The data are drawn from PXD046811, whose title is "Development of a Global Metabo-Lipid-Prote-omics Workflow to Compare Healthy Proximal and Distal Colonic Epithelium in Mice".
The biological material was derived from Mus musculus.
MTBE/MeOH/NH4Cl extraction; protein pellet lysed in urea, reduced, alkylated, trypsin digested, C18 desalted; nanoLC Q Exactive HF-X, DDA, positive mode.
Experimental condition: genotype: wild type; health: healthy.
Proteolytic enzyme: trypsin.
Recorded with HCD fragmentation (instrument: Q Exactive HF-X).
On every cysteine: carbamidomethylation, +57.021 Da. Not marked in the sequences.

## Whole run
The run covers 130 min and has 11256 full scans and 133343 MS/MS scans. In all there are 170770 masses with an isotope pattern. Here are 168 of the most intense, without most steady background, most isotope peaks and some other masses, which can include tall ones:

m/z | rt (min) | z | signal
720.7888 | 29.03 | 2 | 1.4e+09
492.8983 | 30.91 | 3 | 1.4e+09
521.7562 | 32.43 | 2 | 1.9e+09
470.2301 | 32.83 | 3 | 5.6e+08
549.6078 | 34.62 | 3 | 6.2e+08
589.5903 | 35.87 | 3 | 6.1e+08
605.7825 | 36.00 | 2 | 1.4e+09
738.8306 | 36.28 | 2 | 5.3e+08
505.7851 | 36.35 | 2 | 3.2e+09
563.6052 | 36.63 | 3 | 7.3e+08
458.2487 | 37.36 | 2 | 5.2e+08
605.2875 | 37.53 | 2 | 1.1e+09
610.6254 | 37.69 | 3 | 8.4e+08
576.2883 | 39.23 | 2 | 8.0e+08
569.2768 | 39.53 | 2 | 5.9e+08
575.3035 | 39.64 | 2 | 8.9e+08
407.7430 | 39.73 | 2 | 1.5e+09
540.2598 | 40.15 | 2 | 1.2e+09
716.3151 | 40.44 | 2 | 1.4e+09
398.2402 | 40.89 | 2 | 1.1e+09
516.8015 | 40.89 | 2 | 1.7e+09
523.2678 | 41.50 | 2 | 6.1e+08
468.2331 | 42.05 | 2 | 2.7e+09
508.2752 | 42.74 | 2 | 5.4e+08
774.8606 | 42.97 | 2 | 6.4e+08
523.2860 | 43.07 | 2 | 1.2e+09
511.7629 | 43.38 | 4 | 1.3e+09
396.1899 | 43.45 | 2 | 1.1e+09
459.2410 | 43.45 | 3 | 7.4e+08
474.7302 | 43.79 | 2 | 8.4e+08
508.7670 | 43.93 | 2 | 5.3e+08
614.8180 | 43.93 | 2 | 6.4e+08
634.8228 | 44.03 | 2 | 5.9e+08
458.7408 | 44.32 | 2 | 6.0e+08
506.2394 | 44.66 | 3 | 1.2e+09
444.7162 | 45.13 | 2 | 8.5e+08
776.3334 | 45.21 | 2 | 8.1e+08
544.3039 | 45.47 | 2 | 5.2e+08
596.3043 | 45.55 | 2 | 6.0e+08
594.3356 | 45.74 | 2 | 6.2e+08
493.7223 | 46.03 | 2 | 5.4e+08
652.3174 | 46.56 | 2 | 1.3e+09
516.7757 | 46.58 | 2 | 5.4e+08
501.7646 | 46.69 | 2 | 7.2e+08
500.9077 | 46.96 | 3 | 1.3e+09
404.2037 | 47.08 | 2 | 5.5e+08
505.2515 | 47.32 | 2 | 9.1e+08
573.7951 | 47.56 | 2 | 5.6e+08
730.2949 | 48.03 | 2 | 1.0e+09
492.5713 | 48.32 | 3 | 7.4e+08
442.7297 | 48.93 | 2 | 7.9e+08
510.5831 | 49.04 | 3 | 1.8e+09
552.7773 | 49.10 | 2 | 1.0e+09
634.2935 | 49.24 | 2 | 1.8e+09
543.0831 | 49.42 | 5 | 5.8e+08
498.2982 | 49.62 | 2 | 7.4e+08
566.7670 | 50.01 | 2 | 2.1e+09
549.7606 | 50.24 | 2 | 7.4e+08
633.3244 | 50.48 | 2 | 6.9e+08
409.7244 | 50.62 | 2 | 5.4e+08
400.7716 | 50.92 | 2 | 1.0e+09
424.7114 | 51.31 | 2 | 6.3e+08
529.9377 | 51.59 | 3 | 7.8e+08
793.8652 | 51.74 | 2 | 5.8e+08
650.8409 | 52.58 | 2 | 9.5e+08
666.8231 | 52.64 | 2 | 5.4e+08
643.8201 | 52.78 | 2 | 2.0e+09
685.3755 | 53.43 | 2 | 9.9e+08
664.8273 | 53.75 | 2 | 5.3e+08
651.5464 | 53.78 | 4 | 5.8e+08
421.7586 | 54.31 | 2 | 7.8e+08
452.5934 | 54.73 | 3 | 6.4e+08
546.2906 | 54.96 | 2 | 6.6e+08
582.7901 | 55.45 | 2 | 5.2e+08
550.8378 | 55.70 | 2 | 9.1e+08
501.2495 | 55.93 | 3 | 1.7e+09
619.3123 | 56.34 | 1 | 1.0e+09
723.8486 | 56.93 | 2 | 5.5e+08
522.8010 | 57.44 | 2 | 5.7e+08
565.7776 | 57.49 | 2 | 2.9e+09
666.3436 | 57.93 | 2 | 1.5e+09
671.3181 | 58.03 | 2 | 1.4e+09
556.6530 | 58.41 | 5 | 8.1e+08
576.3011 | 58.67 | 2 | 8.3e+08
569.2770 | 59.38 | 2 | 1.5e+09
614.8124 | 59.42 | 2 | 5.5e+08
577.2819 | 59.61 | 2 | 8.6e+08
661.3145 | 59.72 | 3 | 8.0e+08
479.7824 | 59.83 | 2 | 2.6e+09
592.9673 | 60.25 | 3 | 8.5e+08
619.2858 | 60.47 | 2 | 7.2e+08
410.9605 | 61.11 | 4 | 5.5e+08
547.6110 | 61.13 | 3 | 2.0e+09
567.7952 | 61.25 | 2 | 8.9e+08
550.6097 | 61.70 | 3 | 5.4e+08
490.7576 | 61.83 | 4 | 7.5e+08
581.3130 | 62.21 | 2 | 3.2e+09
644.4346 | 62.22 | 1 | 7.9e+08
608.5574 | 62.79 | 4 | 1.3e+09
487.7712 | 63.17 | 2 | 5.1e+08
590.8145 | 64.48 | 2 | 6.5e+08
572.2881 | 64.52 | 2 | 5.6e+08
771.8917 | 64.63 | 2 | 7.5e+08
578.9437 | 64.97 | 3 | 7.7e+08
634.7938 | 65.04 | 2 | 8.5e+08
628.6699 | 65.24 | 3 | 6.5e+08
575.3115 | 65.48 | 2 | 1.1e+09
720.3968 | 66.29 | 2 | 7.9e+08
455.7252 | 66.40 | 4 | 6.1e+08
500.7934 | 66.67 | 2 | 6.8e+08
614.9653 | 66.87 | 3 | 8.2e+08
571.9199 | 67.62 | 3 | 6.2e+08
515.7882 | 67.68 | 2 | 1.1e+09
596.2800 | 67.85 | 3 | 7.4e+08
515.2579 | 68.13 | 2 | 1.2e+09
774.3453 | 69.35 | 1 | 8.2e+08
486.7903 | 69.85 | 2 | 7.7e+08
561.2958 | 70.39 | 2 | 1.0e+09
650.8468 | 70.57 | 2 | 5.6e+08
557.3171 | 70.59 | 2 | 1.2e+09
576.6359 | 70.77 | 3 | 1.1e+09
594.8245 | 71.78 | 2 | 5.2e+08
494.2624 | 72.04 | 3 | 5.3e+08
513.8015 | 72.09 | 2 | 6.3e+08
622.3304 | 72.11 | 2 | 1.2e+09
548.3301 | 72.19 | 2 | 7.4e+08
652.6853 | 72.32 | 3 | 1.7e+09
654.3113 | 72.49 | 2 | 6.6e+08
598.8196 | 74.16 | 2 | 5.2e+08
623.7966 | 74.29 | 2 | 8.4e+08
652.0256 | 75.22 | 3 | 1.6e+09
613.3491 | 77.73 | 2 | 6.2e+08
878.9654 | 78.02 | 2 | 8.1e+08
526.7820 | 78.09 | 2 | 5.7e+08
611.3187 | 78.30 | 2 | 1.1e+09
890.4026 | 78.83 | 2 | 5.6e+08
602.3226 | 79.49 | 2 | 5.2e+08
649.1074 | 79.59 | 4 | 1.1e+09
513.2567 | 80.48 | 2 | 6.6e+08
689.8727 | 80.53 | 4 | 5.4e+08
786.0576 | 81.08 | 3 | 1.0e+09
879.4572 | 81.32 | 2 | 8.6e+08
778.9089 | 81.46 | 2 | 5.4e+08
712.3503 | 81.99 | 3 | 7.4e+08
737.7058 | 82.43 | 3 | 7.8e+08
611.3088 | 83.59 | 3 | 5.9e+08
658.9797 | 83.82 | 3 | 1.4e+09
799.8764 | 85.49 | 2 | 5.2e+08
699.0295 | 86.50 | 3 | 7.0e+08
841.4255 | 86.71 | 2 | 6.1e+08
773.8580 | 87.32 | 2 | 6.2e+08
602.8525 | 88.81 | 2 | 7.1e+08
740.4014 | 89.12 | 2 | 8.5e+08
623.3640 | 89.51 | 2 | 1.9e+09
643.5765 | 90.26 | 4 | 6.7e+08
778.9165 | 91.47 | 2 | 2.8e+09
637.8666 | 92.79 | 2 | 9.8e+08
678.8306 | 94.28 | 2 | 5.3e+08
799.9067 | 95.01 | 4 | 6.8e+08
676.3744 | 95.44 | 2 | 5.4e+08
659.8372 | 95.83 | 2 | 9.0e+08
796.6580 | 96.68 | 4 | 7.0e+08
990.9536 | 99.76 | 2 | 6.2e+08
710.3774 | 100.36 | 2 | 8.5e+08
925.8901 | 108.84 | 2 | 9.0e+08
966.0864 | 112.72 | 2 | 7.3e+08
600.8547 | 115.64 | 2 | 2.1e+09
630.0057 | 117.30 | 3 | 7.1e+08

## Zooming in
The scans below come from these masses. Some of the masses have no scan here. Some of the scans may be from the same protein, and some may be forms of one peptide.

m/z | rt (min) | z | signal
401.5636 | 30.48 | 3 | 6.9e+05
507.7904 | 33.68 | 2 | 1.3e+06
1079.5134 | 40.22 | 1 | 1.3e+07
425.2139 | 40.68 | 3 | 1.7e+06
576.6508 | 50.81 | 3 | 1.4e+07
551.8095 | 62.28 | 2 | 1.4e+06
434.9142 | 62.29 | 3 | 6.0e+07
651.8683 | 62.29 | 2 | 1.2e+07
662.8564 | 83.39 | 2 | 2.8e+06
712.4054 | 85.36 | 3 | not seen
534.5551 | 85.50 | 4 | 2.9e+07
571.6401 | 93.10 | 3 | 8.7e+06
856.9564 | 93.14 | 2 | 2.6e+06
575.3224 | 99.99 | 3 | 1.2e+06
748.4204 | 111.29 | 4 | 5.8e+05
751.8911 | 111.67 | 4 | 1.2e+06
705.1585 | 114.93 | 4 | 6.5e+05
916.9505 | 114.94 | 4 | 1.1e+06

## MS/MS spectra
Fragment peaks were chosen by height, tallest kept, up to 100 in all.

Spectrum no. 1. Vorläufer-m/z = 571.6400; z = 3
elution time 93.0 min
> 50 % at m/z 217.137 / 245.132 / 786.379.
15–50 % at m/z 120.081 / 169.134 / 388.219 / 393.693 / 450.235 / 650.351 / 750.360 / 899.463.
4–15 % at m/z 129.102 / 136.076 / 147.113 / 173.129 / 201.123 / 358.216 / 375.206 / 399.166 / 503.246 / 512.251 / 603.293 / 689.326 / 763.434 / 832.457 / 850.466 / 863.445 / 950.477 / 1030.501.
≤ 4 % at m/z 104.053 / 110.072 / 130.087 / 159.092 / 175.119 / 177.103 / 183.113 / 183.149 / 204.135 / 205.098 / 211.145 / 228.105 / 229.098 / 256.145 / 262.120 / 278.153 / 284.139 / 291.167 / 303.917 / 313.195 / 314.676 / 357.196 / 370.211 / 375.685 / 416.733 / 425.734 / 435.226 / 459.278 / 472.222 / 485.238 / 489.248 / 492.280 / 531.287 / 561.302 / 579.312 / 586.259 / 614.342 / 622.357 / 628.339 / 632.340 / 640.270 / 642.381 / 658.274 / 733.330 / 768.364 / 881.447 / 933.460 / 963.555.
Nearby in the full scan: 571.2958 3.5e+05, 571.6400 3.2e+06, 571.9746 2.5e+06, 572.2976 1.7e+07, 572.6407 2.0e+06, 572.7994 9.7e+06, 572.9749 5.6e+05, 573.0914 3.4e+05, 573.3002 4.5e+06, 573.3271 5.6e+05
Peptide call: KSLYSAISLFNNPMK
Estimated confidence: almost certain, 99%
Protein: Asporin (Aspn, Q99MQ4)
Peaks accounted for: Imm-M (104.053) | Imm-F (120.081) | y1-18 (129.102) | y1-17 (130.087) | Imm-Y (136.076) | y1 (147.113) | y2 (278.153) | y3-18 (357.196) | y3 (375.206) | y6^2 (375.685) | b8-18^2 (416.733) | b8^2 (425.734) | int LYSA (435.226) | y4-17 (472.222) | y4 (489.248) | b4 (492.280) | b5-18 (561.302) | b5 (579.312) | y5-17 (586.259) | y5 (603.293) | a6 (622.357) | b6-18 (632.340) | b6 (650.351) | y6-17 (733.330) | y6 (750.360) | b7 (763.434) | b8-18 (832.457) | b8 (850.466) | y7 (863.445) | y8-17 (933.460) | y8 (950.477) | b9 (963.555)
Probable co-eluting peptide: IMLPWDPSGK [z=2] - y2 (204.135) | b2 (245.132) | y3 (291.167) | b3 (358.216) | y4 (388.219) | y5 (503.246) | y6 (689.326) | y7 (786.379) | y8 (899.463) | y9 (1030.501)

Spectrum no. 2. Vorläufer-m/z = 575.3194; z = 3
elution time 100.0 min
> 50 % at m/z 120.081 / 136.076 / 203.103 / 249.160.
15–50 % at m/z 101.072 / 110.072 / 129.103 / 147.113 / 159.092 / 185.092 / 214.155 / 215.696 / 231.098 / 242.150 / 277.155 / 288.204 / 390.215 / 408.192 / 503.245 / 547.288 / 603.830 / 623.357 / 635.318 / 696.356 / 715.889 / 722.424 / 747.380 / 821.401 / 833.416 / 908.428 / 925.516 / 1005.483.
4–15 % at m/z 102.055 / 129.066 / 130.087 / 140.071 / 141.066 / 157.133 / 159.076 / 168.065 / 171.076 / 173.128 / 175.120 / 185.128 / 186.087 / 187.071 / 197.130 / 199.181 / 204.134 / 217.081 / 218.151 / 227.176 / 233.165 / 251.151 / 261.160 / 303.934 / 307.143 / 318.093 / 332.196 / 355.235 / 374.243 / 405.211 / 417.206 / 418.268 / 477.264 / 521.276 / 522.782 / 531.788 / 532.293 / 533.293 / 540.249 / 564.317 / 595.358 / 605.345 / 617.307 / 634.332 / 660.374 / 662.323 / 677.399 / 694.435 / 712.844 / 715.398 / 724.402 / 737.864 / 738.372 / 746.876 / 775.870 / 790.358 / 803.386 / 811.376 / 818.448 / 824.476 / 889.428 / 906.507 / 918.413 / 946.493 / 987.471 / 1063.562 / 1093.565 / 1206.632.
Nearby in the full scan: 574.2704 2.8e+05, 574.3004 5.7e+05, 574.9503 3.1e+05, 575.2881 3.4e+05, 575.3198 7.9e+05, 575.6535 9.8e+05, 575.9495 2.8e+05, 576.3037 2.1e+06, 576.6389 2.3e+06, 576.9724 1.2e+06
Peptide call: YLQIIFLHYN[Deamidated]SIAK
Estimated confidence: almost certain, 99%
Protein: Asporin (Aspn, Q99MQ4)
Peaks accounted for: Imm-Q (101.072) | Imm-H (110.072) | Imm-F (120.081) | y1-18 (129.103) | y1-17 (130.087) | Imm-Y (136.076) | y1 (147.113) | y2 (218.151) | a2 (249.160) | b2 (277.155) | int LQI (355.235) | int IIF (374.243) | b3 (405.211) | y7^2 (417.206) | y4 (418.268) | y5 (533.293) | y9^2 (547.288) | y10^2 (603.830) | y11^2 (660.374) | y6 (696.356) | y12-18^2 (715.398) | y12-17^2 (715.889) | y12^2 (724.402) | y7 (833.416) | y8 (946.493) | y9 (1093.565)

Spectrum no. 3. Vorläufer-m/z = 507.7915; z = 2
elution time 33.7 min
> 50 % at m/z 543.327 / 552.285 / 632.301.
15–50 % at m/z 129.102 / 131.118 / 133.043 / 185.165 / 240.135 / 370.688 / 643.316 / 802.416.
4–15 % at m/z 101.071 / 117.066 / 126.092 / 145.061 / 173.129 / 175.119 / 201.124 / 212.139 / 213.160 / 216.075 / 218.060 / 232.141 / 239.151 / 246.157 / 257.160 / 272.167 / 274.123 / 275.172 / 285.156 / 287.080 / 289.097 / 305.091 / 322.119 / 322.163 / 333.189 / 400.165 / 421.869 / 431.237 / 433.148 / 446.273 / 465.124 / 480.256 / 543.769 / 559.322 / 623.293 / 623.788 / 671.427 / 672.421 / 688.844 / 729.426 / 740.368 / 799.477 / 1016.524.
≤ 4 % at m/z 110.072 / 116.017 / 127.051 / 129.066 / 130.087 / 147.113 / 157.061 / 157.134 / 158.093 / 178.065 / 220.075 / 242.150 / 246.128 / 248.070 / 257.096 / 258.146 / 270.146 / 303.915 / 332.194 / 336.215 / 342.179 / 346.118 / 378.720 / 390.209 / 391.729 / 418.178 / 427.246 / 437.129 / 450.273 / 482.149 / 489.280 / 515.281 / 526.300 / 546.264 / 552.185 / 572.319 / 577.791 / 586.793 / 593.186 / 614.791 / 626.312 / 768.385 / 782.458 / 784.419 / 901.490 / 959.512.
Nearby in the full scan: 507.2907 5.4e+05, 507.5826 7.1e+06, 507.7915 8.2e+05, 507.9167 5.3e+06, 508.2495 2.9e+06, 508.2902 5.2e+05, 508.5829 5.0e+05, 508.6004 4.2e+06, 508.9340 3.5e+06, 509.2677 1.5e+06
Peptide call: IVGGQAVASGR
Estimated confidence: highly likely, 90%
Protein: Transmembrane protease serine 5 (Tmprss5, Q9ER04)
Peaks accounted for: Imm-Q (101.071) | y1-17 (158.093) | y1 (175.119) | a2 (185.165) | b2 (213.160) | y2 (232.141) | y4 (390.209) | y5 (489.280) | b6 (526.300) | y9 (802.416) | y10 (901.490)

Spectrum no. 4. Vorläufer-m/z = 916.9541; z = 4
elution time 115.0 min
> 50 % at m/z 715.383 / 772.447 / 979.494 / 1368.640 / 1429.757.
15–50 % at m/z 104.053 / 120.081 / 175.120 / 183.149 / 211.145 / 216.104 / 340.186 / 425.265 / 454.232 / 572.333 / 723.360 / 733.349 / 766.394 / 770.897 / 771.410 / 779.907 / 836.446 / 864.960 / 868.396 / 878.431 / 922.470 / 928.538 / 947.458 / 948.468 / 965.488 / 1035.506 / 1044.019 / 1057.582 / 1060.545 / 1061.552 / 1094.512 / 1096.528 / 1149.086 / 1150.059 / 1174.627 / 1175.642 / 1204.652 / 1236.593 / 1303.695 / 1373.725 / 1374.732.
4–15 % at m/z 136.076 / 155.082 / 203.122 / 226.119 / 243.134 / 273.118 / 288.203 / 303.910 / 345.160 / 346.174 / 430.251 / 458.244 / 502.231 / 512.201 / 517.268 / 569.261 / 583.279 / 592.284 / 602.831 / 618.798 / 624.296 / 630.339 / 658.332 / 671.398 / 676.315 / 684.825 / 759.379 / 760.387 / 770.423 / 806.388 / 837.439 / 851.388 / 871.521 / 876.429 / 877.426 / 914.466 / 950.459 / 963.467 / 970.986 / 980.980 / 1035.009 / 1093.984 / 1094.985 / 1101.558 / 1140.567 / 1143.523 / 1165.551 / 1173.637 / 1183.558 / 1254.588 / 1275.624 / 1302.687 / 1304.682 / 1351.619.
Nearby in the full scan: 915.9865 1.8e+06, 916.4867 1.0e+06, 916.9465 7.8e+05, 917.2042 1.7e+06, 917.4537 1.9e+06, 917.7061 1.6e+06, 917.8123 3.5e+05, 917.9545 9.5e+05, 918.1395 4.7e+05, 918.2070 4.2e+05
Peptide call: GMNALHVLEMSANPLENN[Deamidated]GIEPGAFEGVTVFHIR
Estimated confidence: almost certain, 98%
Protein: Asporin (Aspn, Q99MQ4)
Peaks accounted for: Imm-M (104.053) | Imm-F (120.081) | int PG (155.082) | y1 (175.120) | int PL-28 (183.149) | int PL (211.145) | int PGA (226.119) | int LE (243.134) | int SAN (273.118) | y2 (288.203) | int PLE (340.186) | y3 (425.265) | int NPLE (454.232) | int PGAFE (502.231) | int PLENN[Deamidated] (569.261) | y4 (572.333) | b11-18^2 (583.279) | b11^2 (592.284) | y10^2 (602.831) | b12-18^2 (618.798) | b6 (624.296) | y5 (671.398) | b13-17^2 (676.315) | b13^2 (684.825) | y13^2 (715.383) | b7 (723.360) | b14^2 (733.349) | y21^3 (766.394) | y14-18^2 (770.897) | y6 (772.447) | y14^2 (779.907) | b8 (836.446) | y16^2 (864.960) | y7 (871.521) | y17^2 (922.470) | y8 (928.538) | b9-17 (948.468) | b9 (965.488) | y18-17^2 (970.986) | y18^2 (979.494) | y19-18^2 (1035.009) | y19-17^2 (1035.506) | y19^2 (1044.019) | y9 (1057.582) | b10 (1096.528) | y21-17^2 (1140.567) | y21^2 (1149.086) | b11-18 (1165.551) | b11 (1183.558) | y10 (1204.652) | b12-18 (1236.593) | b12 (1254.588) | b13-17 (1351.619) | b13 (1368.640) | y13 (1429.757)

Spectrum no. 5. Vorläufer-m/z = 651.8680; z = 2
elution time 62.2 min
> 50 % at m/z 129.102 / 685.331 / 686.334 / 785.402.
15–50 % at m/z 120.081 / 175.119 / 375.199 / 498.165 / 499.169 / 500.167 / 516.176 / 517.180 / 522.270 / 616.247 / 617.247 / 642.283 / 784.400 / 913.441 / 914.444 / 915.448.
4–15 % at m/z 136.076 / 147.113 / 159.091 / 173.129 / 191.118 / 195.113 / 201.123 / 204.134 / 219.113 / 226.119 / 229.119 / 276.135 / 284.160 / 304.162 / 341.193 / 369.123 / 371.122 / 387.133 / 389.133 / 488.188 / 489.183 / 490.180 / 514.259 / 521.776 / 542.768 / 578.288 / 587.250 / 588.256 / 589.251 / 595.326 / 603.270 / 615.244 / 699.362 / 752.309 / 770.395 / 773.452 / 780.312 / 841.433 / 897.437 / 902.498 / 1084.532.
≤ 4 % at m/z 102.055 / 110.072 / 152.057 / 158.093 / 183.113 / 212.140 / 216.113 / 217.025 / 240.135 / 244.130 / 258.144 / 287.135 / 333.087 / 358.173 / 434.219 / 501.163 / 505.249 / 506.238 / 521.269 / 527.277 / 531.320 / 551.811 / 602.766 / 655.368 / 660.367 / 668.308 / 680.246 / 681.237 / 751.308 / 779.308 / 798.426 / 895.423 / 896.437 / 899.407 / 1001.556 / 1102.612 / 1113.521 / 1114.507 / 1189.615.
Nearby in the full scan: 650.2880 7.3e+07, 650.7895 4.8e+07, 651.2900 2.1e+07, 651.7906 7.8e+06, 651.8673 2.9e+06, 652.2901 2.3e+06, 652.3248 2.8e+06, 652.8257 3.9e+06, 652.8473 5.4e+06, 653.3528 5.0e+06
Peptide call: ISTVELEDLKR
Estimated confidence: highly likely, 90%
Protein: Asporin (Aspn, Q99MQ4)
Peaks accounted for: Imm-E (102.055) | y1-17 (158.093) | a2 (173.129) | y1 (175.119) | b2-18 (183.113) | b2 (201.123) | b3-18 (284.160) | y4 (531.320) | y9^2 (551.811) | y10^2 (595.326) | y5 (660.367) | y6 (773.452) | y7 (902.498) | y8 (1001.556) | y9 (1102.612)

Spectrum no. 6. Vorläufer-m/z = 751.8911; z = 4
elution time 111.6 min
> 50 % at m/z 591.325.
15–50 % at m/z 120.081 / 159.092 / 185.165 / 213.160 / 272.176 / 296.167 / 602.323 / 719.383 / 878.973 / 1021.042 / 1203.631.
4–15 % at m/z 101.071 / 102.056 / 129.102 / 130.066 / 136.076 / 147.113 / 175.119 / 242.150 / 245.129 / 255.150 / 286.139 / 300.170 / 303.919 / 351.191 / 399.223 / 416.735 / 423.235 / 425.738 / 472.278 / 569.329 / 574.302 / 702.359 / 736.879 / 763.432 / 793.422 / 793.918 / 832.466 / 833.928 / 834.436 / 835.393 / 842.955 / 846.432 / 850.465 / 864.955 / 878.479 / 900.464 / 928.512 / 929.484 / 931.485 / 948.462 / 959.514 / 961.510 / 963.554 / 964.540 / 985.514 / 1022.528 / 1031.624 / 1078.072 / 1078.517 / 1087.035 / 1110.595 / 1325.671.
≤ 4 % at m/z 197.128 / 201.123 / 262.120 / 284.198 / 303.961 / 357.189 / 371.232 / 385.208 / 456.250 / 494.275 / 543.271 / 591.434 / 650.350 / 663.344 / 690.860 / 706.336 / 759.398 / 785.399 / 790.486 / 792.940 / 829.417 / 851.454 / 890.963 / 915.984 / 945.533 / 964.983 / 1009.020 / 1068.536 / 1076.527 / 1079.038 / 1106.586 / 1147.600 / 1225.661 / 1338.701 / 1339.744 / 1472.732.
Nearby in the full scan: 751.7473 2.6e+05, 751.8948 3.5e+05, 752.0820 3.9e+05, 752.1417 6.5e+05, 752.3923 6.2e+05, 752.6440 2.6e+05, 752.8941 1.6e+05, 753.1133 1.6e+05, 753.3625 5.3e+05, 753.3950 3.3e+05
Compared with scan 1, the neutral mass is about 1291.64 Da heavier. Recurring here: that scan's b6, b7, b8, b8^2 and b9.
Peptide call: KSLYSAISLFNNPMKYWEIQPATFR
Estimated confidence: almost certain, 99%
Protein: Asporin (Aspn, Q99MQ4)
Peaks accounted for: Imm-Q (101.071) | Imm-E (102.056) | Imm-F (120.081) | Imm-Y (136.076) | Imm-W (159.092) | y1 (175.119) | y5^2 (296.167) | y6-18^2 (351.191) | y7^2 (416.735) | y3 (423.235) | b8^2 (425.738) | y4 (494.275) | y9^2 (574.302) | y5 (591.325) | b6 (650.350) | y6-17 (702.359) | int PMKYW (706.336) | y6 (719.383) | b7 (763.432) | y12^2 (785.399) | y7 (832.466) | y13^2 (833.928) | b8 (850.465) | y14^2 (890.963) | b16^2 (929.484) | b9-18 (945.533) | y8 (961.510) | b9 (963.554) | b17^2 (1022.528) | b18-17^2 (1078.517) | b18^2 (1087.035) | y9 (1147.600) | b12 (1338.701)
Probable co-eluting peptide: VLADVAVIFSGLHPTNFPVEK [z=3] - y1 (147.113) | b2 (213.160) | b3 (284.198) | b4 (399.223) | y4 (472.278) | b6 (569.329) | y7 (834.436) | y8 (931.485)

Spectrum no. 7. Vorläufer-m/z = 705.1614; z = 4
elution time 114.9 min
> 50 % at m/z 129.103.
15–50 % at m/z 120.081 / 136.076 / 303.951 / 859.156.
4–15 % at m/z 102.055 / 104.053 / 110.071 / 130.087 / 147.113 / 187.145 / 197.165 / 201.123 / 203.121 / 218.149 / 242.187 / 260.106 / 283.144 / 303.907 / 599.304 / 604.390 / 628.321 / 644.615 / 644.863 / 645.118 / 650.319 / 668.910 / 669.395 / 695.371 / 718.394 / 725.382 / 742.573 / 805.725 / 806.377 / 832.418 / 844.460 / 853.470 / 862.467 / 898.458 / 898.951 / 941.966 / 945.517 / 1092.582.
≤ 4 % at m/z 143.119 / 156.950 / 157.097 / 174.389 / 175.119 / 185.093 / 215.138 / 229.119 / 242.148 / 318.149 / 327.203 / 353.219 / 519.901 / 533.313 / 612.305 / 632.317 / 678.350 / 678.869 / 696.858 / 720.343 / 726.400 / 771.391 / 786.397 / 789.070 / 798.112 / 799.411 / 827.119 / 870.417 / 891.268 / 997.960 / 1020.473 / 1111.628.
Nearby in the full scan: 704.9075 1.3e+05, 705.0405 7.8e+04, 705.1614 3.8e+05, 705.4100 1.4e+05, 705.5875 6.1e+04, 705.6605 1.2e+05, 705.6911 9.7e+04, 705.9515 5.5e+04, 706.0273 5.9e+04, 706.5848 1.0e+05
Peptide call: KIPSGLQELKYLQIIFLHYNSIAK selected as M+1
Estimated confidence: highly likely, 85%
Runners-up: KIPSGLQELKYLQ[Deamidated]IIFLHYNSIAK (less likely, 5%)
Protein: Asporin (Aspn, Q99MQ4)
Peaks accounted for under the best match: Imm-E (102.055) | Imm-H (110.071) | Imm-F (120.081) | y1-18 (129.103) | y1-17 (130.087) | Imm-Y (136.076) | y1 (147.113) | y2-17 (201.123) | y2 (218.149) | b5^2 (242.148) | b2 (242.187) | y22^4 (644.615) | y22^4 13C (644.863) | y22^4 13C2 (645.118) | y6-17 (678.350) | y6 (695.371) | y7 (832.418) | b8 (853.470) | y22^3 (859.156) | y8 (945.517) | y9 (1092.582)

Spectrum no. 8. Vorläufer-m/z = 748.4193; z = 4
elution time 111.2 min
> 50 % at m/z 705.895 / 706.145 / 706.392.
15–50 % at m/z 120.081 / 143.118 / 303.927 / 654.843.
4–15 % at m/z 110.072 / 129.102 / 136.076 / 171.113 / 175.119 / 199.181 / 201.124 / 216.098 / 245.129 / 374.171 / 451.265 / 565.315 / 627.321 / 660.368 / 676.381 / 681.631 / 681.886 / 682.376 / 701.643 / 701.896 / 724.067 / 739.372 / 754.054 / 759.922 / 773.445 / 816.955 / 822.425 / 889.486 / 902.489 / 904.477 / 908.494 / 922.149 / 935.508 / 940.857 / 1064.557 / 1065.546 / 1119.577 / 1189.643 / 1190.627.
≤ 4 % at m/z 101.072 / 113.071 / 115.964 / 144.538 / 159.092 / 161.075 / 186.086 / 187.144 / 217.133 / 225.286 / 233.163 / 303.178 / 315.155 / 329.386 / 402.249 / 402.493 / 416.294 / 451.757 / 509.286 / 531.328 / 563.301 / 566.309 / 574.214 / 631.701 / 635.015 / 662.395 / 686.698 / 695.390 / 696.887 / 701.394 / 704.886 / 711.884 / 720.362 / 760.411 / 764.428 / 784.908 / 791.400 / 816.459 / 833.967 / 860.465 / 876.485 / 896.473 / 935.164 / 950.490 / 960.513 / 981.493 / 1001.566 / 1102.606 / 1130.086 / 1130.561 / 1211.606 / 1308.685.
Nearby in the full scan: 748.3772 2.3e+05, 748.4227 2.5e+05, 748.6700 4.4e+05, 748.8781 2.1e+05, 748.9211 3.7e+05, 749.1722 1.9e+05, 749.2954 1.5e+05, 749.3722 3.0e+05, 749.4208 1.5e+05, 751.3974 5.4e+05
Relative to scan 5, this peptide measures about 1687.93 Da heavier. The peaks in common include that scan's y1, y4, y5, y6, y7, y8 and y9.
Peptide call: GLPPTLLELHLDFNKISTVELEDLKR
Estimated confidence: almost certain, 99%
Protein: Asporin (Aspn, Q99MQ4)
Peaks accounted for: Imm-H (110.072) | Imm-F (120.081) | a2 (143.118) | b2 (171.113) | y1 (175.119) | y3 (416.294) | y7^2 (451.757) | y4 (531.328) | y5 (660.368) | y23^4 (681.631) | y23^4 13C (681.886) | y24^4 (705.895) | y24^4 13C (706.145) | y24^4 13C2 (706.392) | y18^3 (724.067) | y13-17^2 (764.428) | y6 (773.445) | y7 (902.489) | y23^3 (908.494) | y24^3 (940.857) | y16^2 (960.513) | y8 (1001.566) | y9 (1102.606) | y10 (1189.643)
Probable co-eluting peptide: GMPFELCFLVQR [z=2] - y2 (303.178) | y3 (402.249) | y5 (662.395) | y6 (822.425) | y7 (935.508) | y8 (1064.557) | y10 (1308.685)

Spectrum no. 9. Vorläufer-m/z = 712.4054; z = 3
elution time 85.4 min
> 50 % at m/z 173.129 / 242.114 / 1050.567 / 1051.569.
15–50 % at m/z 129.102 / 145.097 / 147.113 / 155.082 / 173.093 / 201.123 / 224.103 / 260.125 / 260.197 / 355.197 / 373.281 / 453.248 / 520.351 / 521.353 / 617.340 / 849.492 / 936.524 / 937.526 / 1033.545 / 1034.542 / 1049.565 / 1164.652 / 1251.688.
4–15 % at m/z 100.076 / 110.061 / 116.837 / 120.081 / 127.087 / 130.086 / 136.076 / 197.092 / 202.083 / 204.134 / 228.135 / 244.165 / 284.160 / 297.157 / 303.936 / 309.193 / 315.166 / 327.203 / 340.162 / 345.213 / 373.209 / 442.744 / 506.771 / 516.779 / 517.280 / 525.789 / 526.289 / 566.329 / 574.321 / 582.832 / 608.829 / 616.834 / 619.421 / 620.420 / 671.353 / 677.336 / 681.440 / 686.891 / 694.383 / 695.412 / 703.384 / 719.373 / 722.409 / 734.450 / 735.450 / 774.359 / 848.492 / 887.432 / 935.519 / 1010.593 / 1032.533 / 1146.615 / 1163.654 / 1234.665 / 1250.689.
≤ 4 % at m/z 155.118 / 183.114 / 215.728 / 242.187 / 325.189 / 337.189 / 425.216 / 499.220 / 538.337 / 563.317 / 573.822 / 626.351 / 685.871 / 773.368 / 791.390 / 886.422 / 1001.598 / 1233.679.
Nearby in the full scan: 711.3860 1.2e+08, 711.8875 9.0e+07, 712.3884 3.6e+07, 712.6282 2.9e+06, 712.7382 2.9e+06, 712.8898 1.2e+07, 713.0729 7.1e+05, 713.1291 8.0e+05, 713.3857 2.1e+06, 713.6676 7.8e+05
Peptide call: RLYLSHNQLSEIPLNLPK
Estimated confidence: highly likely, 90%
Protein: Asporin (Aspn, Q99MQ4)
Peaks accounted for: b2-17^2 (127.087) | y1-18 (129.102) | y1-17 (130.086) | Imm-Y (136.076) | y1 (147.113) | y2 (244.165) | b7^2 (442.744) | b8^2 (506.771) | b9^2 (563.317) | b11^2 (671.353) | y6 (681.440) | b12-17^2 (719.373) | b16-18^2 (937.526) | y9 (1010.593)

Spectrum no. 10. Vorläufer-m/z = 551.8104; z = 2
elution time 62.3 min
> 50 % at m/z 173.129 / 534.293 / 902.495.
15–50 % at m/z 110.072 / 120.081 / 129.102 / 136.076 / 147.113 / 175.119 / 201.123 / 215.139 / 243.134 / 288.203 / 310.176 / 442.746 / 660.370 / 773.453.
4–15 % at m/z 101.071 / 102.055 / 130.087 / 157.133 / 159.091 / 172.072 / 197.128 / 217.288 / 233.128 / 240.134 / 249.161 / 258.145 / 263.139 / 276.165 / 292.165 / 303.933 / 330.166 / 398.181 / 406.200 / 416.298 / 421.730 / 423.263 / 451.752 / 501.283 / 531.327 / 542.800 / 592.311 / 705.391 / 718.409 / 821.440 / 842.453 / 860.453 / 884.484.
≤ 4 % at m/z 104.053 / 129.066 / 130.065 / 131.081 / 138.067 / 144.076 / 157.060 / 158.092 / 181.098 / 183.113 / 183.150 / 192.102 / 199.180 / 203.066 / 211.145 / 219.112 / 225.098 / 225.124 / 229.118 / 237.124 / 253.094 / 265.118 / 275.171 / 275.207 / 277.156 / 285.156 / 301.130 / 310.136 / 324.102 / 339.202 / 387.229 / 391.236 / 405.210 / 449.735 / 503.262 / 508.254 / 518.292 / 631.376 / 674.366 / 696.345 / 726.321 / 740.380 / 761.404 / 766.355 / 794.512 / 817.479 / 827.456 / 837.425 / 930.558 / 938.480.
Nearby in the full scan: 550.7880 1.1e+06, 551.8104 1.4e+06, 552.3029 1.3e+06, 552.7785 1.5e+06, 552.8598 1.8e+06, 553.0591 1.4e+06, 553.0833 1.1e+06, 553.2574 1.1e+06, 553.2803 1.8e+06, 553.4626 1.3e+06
Compared with scan 5, the neutral mass is about 200.12 Da lighter. The two peak together, so the shorter may have broken off the longer in the ion source. The peaks in common include that scan's y1, y4, y5, y6 and y7. Moved by the same mass, divided by the ion's charge: that scan's y9^2 to 451.752 (y7^2 here).
Peptide call: TVELEDLKR
Estimated confidence: almost certain, 98%
Protein: Asporin (Aspn, Q99MQ4)
Peaks accounted for: Imm-E (102.055) | y1-17 (158.092) | a2 (173.129) | y1 (175.119) | b2-18 (183.113) | b2 (201.123) | b3 (330.166) | y6^2 (387.229) | y3 (416.298) | y7-18^2 (442.746) | y7^2 (451.752) | y8^2 (501.283) | y4 (531.327) | p-18^2 (542.800) | y5 (660.370) | y6 (773.453) | y7-18 (884.484) | y7 (902.495)

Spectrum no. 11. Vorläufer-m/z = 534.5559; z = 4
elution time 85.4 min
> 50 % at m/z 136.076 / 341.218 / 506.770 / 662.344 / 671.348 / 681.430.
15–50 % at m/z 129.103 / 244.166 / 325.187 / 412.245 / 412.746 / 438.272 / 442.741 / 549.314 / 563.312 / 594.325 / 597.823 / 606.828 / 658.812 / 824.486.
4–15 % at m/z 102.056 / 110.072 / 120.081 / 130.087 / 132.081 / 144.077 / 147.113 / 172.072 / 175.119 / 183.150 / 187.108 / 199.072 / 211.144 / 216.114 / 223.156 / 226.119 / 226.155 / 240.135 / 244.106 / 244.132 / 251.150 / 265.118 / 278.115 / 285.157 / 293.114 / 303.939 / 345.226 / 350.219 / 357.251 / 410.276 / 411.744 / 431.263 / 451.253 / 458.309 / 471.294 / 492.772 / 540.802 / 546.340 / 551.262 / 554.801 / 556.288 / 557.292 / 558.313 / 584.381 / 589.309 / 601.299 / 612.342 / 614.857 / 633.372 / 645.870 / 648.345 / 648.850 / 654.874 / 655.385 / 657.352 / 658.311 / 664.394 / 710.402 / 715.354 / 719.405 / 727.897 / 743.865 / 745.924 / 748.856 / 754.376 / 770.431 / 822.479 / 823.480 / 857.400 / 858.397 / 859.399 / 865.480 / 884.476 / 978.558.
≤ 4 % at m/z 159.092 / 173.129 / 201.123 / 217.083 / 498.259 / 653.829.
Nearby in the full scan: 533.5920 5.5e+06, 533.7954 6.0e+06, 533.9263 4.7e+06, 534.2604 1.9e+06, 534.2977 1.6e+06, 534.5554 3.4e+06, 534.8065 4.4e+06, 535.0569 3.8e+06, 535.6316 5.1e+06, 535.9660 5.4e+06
Same neutral mass as scan 9, in a different charge state and at about the same time. Shared peaks include scan 9's b7^2, b8^2, b9^2, b11^2, y1, y2 and y6.
Peptide call: RLYLSHNQLSEIPLNLPK
Estimated confidence: almost certain, 99%
Protein: Asporin (Aspn, Q99MQ4)
Peaks accounted for: Imm-E (102.056) | Imm-H (110.072) | y1-18 (129.103) | y1-17 (130.087) | Imm-Y (136.076) | y1 (147.113) | int LS-28 (173.129) | int IP-28 (183.150) | int SE-18 (199.072) | int LS (201.123) | int IP (211.144) | int SE (217.083) | y2-18 (226.155) | y2 (244.166) | int PLN (325.187) | y6^2 (341.218) | y3 (357.251) | int IPLN (438.272) | b7^2 (442.741) | y4 (471.294) | b8-17^2 (498.259) | b8^2 (506.770) | b4 (546.340) | b9-17^2 (554.801) | b9^2 (563.312) | y5 (584.381) | b10-18^2 (597.823) | b10^2 (606.828) | b5 (633.372) | b11-18^2 (662.344) | b11^2 (671.348) | y6 (681.430) | b12^2 (727.897) | b6 (770.431) | b7 (884.476)

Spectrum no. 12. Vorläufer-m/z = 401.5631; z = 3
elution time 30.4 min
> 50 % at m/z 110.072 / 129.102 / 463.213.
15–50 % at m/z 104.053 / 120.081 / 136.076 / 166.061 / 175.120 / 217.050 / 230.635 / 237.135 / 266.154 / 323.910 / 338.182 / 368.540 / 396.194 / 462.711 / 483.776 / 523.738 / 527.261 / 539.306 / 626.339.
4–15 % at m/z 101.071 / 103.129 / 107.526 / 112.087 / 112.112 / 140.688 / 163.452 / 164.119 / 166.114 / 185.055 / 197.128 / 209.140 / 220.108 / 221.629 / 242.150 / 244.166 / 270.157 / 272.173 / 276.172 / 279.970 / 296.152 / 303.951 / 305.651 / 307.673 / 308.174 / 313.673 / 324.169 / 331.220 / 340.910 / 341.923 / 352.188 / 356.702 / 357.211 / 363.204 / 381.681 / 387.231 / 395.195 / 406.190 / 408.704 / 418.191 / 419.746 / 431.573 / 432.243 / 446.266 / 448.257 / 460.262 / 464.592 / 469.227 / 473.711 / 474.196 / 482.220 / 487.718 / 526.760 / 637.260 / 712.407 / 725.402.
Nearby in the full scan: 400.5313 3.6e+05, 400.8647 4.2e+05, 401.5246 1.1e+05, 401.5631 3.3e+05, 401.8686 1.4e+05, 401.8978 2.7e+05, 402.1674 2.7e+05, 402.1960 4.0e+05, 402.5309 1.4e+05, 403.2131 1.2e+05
Peptide call: VHAGLVSHGAVR
Estimated confidence: almost certain, 99%
Protein: Transmembrane protease serine 5 (Tmprss5, Q9ER04)
Peaks accounted for: Imm-H (110.072) | Imm-R-17 (112.087) | y1 (175.120) | a2 (209.140) | b5-18^2 (230.635) | b2 (237.135) | int AGL (242.150) | y5^2 (270.157) | b3 (308.174) | y6^2 (313.673) | int VSH (324.169) | int GLVS (357.211) | y7^2 (363.204) | y11^3 (368.540) | y8^2 (419.746) | y9^2 (448.257) | b5-18 (460.262) | y10^2 (483.776) | y5 (539.306) | y6 (626.339) | y7 (725.402)

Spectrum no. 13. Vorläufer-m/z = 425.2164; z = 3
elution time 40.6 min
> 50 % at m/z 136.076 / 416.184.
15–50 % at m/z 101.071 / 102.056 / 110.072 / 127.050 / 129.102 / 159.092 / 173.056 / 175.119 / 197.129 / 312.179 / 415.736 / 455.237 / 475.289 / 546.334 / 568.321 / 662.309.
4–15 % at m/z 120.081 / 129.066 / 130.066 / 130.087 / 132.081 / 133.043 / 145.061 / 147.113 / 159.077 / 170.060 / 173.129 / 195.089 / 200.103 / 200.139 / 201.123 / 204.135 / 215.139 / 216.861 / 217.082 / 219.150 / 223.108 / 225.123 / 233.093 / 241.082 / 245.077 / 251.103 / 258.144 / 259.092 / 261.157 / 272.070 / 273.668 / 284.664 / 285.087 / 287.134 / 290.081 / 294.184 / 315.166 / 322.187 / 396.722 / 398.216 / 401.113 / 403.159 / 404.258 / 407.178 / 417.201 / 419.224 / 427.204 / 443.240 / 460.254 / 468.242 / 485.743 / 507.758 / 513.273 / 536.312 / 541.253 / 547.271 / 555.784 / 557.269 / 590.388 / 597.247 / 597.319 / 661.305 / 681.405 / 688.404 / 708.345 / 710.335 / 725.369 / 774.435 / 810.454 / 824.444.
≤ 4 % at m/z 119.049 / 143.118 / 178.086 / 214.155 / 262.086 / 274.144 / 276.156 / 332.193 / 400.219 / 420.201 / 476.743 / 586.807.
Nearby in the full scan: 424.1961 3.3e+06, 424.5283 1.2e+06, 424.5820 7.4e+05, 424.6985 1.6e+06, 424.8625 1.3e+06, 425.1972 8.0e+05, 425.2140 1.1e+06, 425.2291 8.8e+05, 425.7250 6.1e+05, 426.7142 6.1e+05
Peptide call: unidentified

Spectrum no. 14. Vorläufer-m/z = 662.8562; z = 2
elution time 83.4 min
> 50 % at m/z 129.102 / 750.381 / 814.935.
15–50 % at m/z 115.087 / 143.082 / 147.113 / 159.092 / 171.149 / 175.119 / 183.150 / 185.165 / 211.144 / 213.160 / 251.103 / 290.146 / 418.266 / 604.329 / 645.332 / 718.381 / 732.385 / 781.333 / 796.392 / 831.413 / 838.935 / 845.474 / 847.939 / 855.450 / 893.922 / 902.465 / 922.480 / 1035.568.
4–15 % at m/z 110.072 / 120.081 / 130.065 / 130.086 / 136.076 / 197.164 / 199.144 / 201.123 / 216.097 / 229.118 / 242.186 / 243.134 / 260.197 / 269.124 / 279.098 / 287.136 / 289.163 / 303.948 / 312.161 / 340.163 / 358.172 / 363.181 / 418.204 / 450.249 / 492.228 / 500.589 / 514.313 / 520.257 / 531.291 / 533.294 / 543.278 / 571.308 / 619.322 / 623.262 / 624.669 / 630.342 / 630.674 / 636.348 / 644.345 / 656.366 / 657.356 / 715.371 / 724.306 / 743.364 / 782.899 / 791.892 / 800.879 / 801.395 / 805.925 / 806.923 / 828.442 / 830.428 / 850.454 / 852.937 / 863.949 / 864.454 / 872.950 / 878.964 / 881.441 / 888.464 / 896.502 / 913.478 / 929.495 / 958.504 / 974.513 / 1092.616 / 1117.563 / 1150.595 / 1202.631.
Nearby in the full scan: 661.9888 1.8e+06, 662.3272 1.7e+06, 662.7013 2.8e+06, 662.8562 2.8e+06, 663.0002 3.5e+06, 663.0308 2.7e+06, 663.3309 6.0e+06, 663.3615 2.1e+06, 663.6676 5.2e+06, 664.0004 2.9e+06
Peptide call: unassigned
Several fragments fit a peptide of similar m/z: KLEGDLKDLELQADSAIK [z=3] - y1 (147.113) | b2 (242.186) | y2 (260.197) | y4 (418.266) | y5 (533.294) | b5 (543.278) | y6 (604.329) | b6 (656.366) | y7 (732.385) | y8 (845.474) | y9 (974.513) | y11 (1202.631)

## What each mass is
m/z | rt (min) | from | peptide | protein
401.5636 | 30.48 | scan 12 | VHAGLVSHGAVR | Tmprss5
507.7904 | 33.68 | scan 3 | IVGGQAVASGR | Tmprss5
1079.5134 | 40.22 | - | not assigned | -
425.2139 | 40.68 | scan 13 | not assigned | -
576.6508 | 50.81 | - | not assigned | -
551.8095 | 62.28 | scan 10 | TVELEDLKR | Aspn
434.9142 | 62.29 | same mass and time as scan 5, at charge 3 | ISTVELEDLKR | Aspn
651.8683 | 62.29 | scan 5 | ISTVELEDLKR | Aspn
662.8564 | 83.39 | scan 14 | not assigned | -
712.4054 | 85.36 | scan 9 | RLYLSHNQLSEIPLNLPK | Aspn
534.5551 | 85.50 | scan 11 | RLYLSHNQLSEIPLNLPK | Aspn
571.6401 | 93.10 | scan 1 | KSLYSAISLFNNPMK | Aspn
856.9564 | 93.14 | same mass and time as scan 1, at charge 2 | KSLYSAISLFNNPMK | Aspn
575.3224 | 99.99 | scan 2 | YLQIIFLHYN[Deamidated]SIAK | Aspn
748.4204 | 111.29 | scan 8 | GLPPTLLELHLDFNKISTVELEDLKR | Aspn
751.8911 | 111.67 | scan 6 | KSLYSAISLFNNPMKYWEIQPATFR | Aspn
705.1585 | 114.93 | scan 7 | KIPSGLQELKYLQIIFLHYNSIAK selected as M+1 | Aspn
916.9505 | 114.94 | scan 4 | GMNALHVLEMSANPLENN[Deamidated]GIEPGAFEGVTVFHIR | Aspn

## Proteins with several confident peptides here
- Scans 1, 2, 4, 5, 6, 7, 8, 9, 10 and 11: 9 peptides of Asporin (Aspn, Q99MQ4). These scans cover residues 147-164, 186-219, 231-256, 296-319 and 334-358 of its 373 residues.
- Scans 3 and 12: 2 peptides of Transmembrane protease serine 5 (Tmprss5, Q9ER04). These scans cover residues 218-228 and 273-284 of its 455 residues.